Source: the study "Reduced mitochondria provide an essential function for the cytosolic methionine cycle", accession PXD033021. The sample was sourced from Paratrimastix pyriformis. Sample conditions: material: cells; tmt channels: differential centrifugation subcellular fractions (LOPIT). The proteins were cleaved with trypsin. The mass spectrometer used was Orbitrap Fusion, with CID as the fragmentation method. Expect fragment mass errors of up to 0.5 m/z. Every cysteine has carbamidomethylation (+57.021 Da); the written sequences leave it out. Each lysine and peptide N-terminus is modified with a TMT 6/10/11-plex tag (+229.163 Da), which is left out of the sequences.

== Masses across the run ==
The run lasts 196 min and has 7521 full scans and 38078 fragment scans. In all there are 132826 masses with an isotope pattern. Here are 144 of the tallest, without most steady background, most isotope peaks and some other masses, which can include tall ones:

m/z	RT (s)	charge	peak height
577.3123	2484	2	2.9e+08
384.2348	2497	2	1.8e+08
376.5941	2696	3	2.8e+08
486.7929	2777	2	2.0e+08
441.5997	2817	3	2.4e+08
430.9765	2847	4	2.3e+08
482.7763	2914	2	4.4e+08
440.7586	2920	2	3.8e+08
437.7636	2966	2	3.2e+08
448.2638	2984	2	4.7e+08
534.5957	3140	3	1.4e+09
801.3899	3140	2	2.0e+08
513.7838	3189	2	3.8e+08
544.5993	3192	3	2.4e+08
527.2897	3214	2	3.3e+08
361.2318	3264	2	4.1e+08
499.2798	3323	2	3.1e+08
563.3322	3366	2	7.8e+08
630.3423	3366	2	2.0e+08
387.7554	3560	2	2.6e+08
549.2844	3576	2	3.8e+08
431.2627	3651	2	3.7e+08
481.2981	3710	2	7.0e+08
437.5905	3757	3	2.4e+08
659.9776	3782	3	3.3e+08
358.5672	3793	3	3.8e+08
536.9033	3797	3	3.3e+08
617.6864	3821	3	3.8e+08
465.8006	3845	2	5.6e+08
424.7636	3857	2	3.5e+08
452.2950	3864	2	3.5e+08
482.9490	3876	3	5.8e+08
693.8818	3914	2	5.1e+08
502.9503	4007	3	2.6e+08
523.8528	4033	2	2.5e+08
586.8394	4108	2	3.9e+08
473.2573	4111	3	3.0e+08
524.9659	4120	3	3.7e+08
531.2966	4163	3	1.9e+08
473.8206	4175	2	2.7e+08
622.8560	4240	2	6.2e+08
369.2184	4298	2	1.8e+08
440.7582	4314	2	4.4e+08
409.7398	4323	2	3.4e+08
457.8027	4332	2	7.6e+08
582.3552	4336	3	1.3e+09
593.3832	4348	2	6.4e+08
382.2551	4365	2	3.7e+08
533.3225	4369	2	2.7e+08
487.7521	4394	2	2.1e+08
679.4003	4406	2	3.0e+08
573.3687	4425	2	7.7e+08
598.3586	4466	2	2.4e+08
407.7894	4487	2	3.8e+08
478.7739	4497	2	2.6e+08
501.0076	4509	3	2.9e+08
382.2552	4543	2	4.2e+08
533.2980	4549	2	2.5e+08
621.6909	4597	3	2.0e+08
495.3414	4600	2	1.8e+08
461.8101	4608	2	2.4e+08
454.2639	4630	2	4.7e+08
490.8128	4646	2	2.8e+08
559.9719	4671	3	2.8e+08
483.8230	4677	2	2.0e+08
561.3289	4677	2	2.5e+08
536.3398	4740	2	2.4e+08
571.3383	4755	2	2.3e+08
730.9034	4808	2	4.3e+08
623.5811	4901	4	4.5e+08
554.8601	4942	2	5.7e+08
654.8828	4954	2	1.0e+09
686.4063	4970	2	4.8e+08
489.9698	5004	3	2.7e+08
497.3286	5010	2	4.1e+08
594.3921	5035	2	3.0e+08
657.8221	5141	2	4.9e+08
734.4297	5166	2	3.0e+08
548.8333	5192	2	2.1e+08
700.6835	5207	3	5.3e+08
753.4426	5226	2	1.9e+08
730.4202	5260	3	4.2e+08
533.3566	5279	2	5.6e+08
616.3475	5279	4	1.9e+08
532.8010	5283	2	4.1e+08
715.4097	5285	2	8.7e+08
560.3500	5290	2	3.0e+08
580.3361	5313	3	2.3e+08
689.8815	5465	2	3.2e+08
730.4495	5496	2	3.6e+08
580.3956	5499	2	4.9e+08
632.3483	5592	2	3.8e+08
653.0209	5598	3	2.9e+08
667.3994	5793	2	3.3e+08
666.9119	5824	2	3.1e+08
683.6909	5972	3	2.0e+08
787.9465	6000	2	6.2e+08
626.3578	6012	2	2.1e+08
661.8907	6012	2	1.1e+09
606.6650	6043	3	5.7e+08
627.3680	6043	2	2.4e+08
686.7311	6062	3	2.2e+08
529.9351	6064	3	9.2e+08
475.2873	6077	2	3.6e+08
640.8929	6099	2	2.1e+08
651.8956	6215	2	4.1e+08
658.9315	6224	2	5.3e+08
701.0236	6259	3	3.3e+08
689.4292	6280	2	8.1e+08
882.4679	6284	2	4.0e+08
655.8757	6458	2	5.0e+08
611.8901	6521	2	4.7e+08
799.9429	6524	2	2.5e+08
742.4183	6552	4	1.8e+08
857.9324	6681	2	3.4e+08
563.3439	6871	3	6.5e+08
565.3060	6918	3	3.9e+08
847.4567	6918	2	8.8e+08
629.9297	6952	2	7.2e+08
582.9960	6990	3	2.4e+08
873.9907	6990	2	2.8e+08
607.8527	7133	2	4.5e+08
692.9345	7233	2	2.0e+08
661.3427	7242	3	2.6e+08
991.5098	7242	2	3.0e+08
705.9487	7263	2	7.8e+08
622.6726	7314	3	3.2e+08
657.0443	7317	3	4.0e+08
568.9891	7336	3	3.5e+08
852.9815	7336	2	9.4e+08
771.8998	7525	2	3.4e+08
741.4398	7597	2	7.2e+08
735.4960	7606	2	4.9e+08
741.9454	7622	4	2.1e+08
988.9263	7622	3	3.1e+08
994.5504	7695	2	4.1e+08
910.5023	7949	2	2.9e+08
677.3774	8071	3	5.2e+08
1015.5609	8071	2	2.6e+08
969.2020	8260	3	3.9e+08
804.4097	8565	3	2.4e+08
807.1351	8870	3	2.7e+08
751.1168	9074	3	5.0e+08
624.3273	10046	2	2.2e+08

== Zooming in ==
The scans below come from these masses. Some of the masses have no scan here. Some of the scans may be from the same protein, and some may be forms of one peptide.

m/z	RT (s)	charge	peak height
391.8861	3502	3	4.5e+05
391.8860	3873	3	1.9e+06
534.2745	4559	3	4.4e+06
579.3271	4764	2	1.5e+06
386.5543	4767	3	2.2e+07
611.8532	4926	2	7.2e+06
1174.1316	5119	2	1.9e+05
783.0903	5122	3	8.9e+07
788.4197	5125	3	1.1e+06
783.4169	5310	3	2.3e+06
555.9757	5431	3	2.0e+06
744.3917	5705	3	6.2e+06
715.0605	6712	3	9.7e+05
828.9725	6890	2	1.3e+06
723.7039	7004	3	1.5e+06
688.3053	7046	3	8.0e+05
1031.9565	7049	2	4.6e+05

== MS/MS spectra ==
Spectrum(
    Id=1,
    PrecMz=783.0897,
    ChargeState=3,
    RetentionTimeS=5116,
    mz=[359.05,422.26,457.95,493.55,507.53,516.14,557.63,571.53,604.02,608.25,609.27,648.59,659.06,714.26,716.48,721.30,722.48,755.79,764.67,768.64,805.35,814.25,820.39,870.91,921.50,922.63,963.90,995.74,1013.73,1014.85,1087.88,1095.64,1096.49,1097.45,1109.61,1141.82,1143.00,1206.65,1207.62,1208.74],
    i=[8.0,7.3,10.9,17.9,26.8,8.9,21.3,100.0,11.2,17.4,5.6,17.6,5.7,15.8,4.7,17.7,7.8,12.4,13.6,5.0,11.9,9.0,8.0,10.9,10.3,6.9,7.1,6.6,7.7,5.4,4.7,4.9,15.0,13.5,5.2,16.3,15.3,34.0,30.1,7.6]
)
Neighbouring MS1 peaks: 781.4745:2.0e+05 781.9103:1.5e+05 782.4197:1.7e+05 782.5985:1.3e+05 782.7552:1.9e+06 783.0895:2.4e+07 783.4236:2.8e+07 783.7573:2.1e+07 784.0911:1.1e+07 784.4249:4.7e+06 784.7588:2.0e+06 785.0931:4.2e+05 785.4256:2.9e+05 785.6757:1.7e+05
Best candidate: EKPTVQPGMTVLGESCR, probability 99%
Source protein: Fe-hydrogenase (PAPYR_6388, A0ABQ8UFD4)
Peak identities:
y3	422.26
y5	608.25
y6	721.30
y7	820.39
y8	921.50
y10	1109.61
y11	1206.65
y11^2+	604.02
b2	716.48
b4^2+	457.95
b5	1013.73
b5^2+	507.53
b6	1141.82
b6^2+	571.53
b8^2+	648.59
b9^2+	714.26
b10^2+	764.67
b11^2+	814.25
b12^2+	870.91
b14^2+	963.90
y12-H2O^2+	659.06
b1 or b2^2+	359.05
y5 isotope	609.27
y6 isotope	722.48
y8 isotope	922.63
b5 isotope	1014.85
y11 isotope	1207.62

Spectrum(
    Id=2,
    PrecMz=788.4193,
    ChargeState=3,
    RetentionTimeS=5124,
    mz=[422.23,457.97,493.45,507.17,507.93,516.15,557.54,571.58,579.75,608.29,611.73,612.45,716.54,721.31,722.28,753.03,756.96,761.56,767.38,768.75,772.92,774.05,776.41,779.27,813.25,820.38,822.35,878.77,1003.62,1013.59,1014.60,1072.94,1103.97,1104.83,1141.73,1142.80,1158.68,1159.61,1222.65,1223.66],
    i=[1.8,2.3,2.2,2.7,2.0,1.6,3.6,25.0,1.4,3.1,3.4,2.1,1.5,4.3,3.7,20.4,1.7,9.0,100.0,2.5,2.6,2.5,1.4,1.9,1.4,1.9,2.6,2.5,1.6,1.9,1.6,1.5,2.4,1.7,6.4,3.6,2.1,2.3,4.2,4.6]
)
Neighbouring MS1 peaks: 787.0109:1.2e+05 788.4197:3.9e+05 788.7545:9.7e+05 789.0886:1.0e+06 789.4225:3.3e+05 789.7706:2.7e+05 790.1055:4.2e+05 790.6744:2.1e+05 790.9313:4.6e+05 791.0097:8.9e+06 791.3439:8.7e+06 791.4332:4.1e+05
Compared with scan 1, the neutral mass is about 15.99 Da heavier. Shared peaks include scan 1's b4^2+, b6, b6^2+, y5 and y6. Moved by the same mass, divided by the ion's charge: scan 1's b12^2+ to 878.77, y11 to 1222.65, y11^2+ to 611.73.
Best candidate: EKPTVQPGM(ox)TVLGESCR, probability 99%
Source protein: Fe-hydrogenase (PAPYR_6388, A0ABQ8UFD4)
Peak identities:
y5	608.29
y6	721.31
y11	1222.65
y11^2+	611.73
b4^2+	457.97
b6	1141.73
b6^2+	571.58
b12^2+	878.77
b6 isotope	1142.80

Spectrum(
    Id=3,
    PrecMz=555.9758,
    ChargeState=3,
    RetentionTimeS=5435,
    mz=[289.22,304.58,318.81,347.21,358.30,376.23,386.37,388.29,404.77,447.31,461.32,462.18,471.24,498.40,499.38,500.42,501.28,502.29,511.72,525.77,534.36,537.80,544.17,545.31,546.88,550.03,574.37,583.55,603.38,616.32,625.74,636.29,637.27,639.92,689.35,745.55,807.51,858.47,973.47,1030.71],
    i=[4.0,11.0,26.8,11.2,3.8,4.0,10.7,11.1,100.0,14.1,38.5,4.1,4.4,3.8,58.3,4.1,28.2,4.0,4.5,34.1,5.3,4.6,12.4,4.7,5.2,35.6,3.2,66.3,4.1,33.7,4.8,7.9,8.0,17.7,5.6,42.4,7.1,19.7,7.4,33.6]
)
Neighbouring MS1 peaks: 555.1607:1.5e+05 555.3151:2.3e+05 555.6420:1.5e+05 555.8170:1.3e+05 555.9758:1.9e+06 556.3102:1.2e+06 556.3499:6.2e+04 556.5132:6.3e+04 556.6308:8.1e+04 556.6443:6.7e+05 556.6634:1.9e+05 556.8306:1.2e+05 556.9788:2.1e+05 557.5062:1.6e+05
Best candidate: GVIHGDLEDIVNR, probability 99%
Source protein: Fe-hydrogenase (PAPYR_6388, A0ABQ8UFD4)
Peak identities:
y2	289.22
y3	388.29
y4	501.28
y5	616.32
y6	745.55
y7	858.47
y8	973.47
y9	1030.71
b2	386.37
b3	499.38
b4	636.29
b4^2+	318.81
b5^2+	347.21
b6^2+	404.77
b7^2+	461.32
b8^2+	525.77
b9^2+	583.55
b10^2+	639.92
b11^2+	689.35
b9-H2O^2+	574.37
a2	358.30
a3	471.24
p-H2O^3+	550.03
b3 isotope	500.42
y4 isotope	502.29

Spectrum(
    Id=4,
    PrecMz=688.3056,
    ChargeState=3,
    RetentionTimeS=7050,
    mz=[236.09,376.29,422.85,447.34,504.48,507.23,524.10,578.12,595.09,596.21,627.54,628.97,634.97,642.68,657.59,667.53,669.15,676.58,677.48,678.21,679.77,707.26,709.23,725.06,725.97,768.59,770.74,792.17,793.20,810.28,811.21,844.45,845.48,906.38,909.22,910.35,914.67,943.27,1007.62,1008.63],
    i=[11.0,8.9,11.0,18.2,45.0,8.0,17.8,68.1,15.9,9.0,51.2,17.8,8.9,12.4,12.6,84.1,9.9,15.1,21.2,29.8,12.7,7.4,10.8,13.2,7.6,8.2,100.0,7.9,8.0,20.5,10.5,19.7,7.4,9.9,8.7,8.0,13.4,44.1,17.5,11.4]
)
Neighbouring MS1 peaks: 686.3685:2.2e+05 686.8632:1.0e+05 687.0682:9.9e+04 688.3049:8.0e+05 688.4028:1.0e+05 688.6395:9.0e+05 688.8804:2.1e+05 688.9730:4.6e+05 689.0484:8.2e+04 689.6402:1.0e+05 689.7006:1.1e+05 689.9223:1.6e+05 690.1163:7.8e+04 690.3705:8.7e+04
Best candidate: NCTPAAYFVTNACQGC, probability 99%
Source protein: Fe-hydrogenase (PAPYR_6388, A0ABQ8UFD4)
Peak identities:
y2	236.09
y4	524.10
y5	595.09
y6	709.23
y7	810.28
y8	909.22
b6	844.45
b6^2+	422.85
b7	1007.62
b8^2+	578.12
b9^2+	627.54
b12^2+	770.74
b14^2+	914.67
b15^2+	943.27
y4-NH3	507.23
y7-H2O	792.17
y7 isotope	811.21
b6 isotope	845.48
b7 isotope	1008.63

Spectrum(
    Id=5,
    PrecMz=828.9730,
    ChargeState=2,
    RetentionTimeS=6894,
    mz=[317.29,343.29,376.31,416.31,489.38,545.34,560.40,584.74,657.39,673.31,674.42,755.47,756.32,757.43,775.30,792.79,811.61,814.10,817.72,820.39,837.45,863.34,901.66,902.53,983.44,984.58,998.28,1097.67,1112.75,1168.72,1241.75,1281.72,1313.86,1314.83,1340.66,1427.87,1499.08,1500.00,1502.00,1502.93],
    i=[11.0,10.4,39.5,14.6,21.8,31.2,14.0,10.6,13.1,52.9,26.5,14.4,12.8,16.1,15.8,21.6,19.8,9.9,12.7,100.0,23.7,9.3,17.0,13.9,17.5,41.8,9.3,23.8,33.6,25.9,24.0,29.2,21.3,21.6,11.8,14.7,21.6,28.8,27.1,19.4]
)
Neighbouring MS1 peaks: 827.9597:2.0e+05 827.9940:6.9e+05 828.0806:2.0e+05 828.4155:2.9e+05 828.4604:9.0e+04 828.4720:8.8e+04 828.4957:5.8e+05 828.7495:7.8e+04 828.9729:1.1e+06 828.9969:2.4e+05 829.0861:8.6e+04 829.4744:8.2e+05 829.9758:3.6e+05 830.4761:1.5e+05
Best candidate: SVEQFYNALK, probability 99%
Source protein: Fe-hydrogenase (PAPYR_6388, A0ABQ8UFD4)
Peak identities:
y1	376.31
y2	489.38
y3	560.40
y5	837.45
y6	984.58
y7	1112.75
y8	1241.75
y9	1340.66
b1	317.29
b2	416.31
b3	545.34
b4	673.31
b6	983.44
b7	1097.67
b8	1168.72
b9	1281.72
y4-NH3	657.39

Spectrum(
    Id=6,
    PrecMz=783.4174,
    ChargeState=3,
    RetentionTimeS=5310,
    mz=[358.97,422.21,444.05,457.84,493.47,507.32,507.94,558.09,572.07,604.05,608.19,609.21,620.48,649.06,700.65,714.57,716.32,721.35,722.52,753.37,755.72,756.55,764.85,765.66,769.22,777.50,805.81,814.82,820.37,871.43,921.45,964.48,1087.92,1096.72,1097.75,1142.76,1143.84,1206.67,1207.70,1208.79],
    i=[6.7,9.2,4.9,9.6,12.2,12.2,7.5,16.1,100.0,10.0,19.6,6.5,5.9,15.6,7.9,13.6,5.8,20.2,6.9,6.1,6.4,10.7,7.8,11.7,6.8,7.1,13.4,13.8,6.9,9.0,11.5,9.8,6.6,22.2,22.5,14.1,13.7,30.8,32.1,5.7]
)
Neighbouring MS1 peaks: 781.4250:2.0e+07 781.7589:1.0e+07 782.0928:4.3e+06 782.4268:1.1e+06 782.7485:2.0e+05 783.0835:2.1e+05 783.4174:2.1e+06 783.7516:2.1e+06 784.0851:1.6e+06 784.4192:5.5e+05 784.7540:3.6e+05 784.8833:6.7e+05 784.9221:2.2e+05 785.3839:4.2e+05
Relative to scan 1, the neutral mass is about 0.98 Da heavier. Shared peaks include that scan's b10^2+, y3, y5, y6, y7, y8, y11 and y11^2+.
Best candidate: EKPTVQ(deam)PGMTVLGESCR, probability 98%
Source protein: Fe-hydrogenase (PAPYR_6388, A0ABQ8UFD4)
Peak identities:
y3	422.21
y5	608.19
y6	721.35
y7	820.37
y8	921.45
y11	1206.67
y11^2+	604.05
b2^2+	358.97
b4^2+	457.84
b5^2+	507.32
b6	1142.76
b6^2+	572.07
b7^2+	620.48
b8^2+	649.06
b9^2+	714.57
b10^2+	764.85
b11^2+	814.82
b12^2+	871.43
b14^2+	964.48
b16^2+	1087.92
p-H2O^3+	777.50
y5 isotope	609.21
y6 isotope	722.52

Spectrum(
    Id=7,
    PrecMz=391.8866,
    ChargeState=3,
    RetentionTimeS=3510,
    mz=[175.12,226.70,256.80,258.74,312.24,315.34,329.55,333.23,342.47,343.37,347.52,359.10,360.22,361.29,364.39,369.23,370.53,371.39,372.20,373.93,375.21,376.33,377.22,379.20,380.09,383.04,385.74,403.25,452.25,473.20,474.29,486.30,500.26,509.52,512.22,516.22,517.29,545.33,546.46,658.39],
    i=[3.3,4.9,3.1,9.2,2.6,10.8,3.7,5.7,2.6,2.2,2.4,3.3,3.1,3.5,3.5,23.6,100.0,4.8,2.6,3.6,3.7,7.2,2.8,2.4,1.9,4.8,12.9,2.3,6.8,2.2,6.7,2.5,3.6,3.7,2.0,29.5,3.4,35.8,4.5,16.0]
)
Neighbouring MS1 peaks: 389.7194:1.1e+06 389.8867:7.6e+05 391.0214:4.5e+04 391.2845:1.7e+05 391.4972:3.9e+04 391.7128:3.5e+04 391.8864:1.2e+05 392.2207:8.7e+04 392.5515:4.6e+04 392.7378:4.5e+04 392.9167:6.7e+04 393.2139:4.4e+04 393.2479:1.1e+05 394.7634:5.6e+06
Best candidate: LMAIM(ox)GHR, probability 99%
Source protein: Fe-hydrogenase (PAPYR_6388, A0ABQ8UFD4)
Peak identities:
y1	175.12
y2	312.24
y3	369.23
y4	516.22
y4^2+	258.74
b2	474.29
b3	545.33
b4	658.39
b5^2+	403.25
b7^2+	500.26
y5^2+ or a1	315.34
b3 isotope	546.46

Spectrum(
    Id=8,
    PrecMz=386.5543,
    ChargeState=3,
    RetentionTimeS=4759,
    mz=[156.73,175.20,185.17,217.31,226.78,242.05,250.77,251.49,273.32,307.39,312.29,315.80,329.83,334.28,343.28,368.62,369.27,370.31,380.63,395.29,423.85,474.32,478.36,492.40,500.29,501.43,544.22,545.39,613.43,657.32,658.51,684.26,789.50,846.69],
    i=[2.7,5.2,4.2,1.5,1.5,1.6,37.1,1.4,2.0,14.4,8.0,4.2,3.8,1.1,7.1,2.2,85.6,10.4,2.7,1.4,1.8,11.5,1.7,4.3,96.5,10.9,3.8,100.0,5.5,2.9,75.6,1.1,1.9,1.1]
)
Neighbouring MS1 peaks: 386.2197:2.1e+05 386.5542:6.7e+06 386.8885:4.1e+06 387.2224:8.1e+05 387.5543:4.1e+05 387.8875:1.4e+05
Against scan 7, this peptide measures about 16.00 Da lighter. Shared peaks include that scan's b2, b3, b4, y1, y2 and y3. Moved by the same mass, divided by the ion's charge: that scan's b7^2+ to 492.40, y4 to 500.29, y4^2+ to 250.77.
Best candidate: LMAIMGHR, probability 99%
Source protein: Fe-hydrogenase (PAPYR_6388, A0ABQ8UFD4)
Peak identities:
y1	175.20
y2	312.29
y2^2+	156.73
y3	369.27
y3^2+	185.17
y4	500.29
y4^2+	250.77
y5	613.43
y5^2+	307.39
b1	343.28
b2	474.32
b3	545.39
b4	658.51
b4^2+	329.83
b5	789.50
b7^2+	492.40
p-H2O^3+	380.63
y3 isotope	370.31
y4 isotope	501.43

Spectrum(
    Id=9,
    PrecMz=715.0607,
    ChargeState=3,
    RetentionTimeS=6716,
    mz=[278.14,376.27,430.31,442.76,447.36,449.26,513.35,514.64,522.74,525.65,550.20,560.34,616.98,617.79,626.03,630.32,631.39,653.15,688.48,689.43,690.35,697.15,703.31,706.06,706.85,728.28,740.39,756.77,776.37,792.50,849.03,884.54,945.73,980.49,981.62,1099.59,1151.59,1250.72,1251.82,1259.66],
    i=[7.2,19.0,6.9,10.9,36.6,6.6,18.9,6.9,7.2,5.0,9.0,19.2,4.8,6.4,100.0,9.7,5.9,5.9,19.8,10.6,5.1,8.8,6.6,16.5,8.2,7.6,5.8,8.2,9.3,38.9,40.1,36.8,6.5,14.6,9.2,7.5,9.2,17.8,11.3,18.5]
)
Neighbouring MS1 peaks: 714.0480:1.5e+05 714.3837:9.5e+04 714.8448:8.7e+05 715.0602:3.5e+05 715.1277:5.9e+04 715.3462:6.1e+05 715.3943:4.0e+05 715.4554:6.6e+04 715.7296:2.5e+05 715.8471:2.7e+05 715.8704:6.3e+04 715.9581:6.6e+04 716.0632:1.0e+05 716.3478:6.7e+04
Best candidate: LAVPCEEACPVGAIAK, probability 99%
Source protein: Fe-hydrogenase (PAPYR_6388, A0ABQ8UFD4)
Peak identities:
y1	376.27
y2	447.36
y3	560.34
y5	688.48
y7	884.54
y7^2+	442.76
y8^2+	522.74
b3	513.35
b8	1099.59
b8^2+	550.20
b9	1259.66
b9^2+	630.32
b11^2+	728.28
b12^2+	756.77
b13^2+	792.50
b14^2+	849.03
y2-NH3	430.31
y5 isotope	689.43

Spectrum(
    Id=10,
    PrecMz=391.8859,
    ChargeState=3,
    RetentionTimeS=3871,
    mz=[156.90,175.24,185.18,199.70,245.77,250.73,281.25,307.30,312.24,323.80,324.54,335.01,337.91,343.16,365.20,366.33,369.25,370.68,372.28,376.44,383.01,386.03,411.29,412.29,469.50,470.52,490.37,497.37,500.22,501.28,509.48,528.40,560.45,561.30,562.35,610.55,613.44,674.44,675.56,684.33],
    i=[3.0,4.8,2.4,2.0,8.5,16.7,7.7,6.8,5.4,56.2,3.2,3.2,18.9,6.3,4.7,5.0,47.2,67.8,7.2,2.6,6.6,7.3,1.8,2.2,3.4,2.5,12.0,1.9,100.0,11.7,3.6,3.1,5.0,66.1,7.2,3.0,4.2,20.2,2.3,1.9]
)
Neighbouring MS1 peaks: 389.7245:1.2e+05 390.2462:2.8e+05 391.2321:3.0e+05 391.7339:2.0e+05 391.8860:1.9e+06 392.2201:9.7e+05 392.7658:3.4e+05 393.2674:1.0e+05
Same precursor as scan 7, but 6 min later. A modification may sit on another residue here, which would move the fragments between the two sites. Shared peaks include scan 7's y1, y2 and y3.
Best candidate: LM(ox)AIMGHR, probability 99%
Source protein: Fe-hydrogenase (PAPYR_6388, A0ABQ8UFD4)
Peak identities:
y1	175.24
y2	312.24
y3	369.25
y4^2+	250.73
y5	613.44
y5^2+	307.30
y6	684.33
b2	490.37
b2^2+	245.77
b3	561.30
b4	674.44
b4^2+	337.91
y4 or b7^2+	500.22
b3 isotope	562.35
b4 isotope	675.56

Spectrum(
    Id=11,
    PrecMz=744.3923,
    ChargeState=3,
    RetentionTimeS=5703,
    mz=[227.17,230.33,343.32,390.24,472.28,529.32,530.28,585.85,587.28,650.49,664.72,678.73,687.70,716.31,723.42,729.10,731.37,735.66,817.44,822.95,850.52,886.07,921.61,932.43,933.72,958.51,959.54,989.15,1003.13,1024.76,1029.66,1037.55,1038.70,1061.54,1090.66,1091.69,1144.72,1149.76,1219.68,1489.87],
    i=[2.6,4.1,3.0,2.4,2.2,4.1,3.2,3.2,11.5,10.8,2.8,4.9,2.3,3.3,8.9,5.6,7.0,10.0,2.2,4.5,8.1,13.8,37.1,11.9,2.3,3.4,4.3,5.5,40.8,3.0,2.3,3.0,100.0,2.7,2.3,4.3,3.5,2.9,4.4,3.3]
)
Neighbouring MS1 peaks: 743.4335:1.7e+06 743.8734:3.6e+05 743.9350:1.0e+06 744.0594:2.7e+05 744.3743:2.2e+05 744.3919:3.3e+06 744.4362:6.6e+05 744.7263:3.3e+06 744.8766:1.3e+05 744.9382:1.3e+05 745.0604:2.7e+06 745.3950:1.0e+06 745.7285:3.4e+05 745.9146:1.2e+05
Best candidate: LEDETDEAKPLAAYAH, probability 99%
Source protein: Fe-hydrogenase (PAPYR_6388, A0ABQ8UFD4)
Peak identities:
y2	227.17
y3	390.24
y9^2+	585.85
y10^2+	650.49
y13^2+	822.95
b1	343.32
b2	472.28
b3	587.28
b4	716.31
b5	817.44
b6	932.43
b7	1061.54
b9	1489.87
b11^2+	850.52
b12^2+	886.07
b13^2+	921.61
b14^2+	1003.13
b15^2+	1038.70
b15-H2O^2+	1029.66

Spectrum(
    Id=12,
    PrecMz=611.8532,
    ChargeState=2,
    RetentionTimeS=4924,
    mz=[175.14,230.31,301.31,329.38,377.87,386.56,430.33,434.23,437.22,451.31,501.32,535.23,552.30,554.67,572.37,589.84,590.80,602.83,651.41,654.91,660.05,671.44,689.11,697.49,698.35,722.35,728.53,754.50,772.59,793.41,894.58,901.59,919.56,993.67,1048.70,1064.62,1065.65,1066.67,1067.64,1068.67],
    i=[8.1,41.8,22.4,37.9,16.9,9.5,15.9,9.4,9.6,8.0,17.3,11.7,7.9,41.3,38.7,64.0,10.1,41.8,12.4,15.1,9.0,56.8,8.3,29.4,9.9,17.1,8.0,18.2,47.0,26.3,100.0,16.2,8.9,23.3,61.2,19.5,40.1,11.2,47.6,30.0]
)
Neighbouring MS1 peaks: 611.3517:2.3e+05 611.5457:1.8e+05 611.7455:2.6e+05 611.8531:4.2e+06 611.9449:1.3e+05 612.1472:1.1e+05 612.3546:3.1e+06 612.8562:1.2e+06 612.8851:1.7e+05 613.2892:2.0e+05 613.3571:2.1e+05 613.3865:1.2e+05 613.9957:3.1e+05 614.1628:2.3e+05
Best candidate: VTAAVTFER, probability 99%
Source protein: Fe-hydrogenase (PAPYR_6388, A0ABQ8UFD4)
Peak identities:
y1	175.14
y3	451.31
y4	552.30
y5	651.41
y6	722.35
y7	793.41
y8	894.58
b1	329.38
b2	430.33
b3	501.32
b4	572.37
b5	671.44
b6	772.59
b7	919.56
b8	1048.70
y3-NH3	434.23
y4-NH3	535.23
b6-H2O	754.50
b7-H2O	901.59
a1	301.31
p-H2O^2+	602.83

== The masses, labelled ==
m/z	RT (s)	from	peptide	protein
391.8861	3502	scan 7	LMAIM(ox)GHR	Fe-hydrogenase (A0ABQ8UFD4)
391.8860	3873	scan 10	LM(ox)AIMGHR	Fe-hydrogenase (A0ABQ8UFD4)
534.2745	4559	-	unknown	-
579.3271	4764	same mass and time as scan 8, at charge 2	LMAIMGHR	Fe-hydrogenase (A0ABQ8UFD4)
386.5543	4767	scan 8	LMAIMGHR	Fe-hydrogenase (A0ABQ8UFD4)
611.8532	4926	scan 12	VTAAVTFER	Fe-hydrogenase (A0ABQ8UFD4)
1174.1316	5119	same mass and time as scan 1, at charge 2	EKPTVQPGMTVLGESCR	Fe-hydrogenase (A0ABQ8UFD4)
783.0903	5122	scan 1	EKPTVQPGMTVLGESCR	Fe-hydrogenase (A0ABQ8UFD4)
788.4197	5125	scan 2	EKPTVQPGM(ox)TVLGESCR	Fe-hydrogenase (A0ABQ8UFD4)
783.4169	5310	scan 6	EKPTVQ(deam)PGMTVLGESCR	Fe-hydrogenase (A0ABQ8UFD4)
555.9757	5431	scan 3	GVIHGDLEDIVNR	Fe-hydrogenase (A0ABQ8UFD4)
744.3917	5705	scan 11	LEDETDEAKPLAAYAH	Fe-hydrogenase (A0ABQ8UFD4)
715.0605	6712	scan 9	LAVPCEEACPVGAIAK	Fe-hydrogenase (A0ABQ8UFD4)
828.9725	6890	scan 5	SVEQFYNALK	Fe-hydrogenase (A0ABQ8UFD4)
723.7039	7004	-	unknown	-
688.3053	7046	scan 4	NCTPAAYFVTNACQGC	Fe-hydrogenase (A0ABQ8UFD4)
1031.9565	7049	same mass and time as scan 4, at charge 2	NCTPAAYFVTNACQGC	Fe-hydrogenase (A0ABQ8UFD4)

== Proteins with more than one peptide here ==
- Scans 1, 2, 3, 4, 5, 6, 7, 8, 9, 10, 11 and 12: 8 peptides of Fe-hydrogenase (PAPYR_6388, A0ABQ8UFD4). These scans cover residues 25-33, 42-54, 83-106, 112-144, 190-205 and 267-276 of its 626 residues.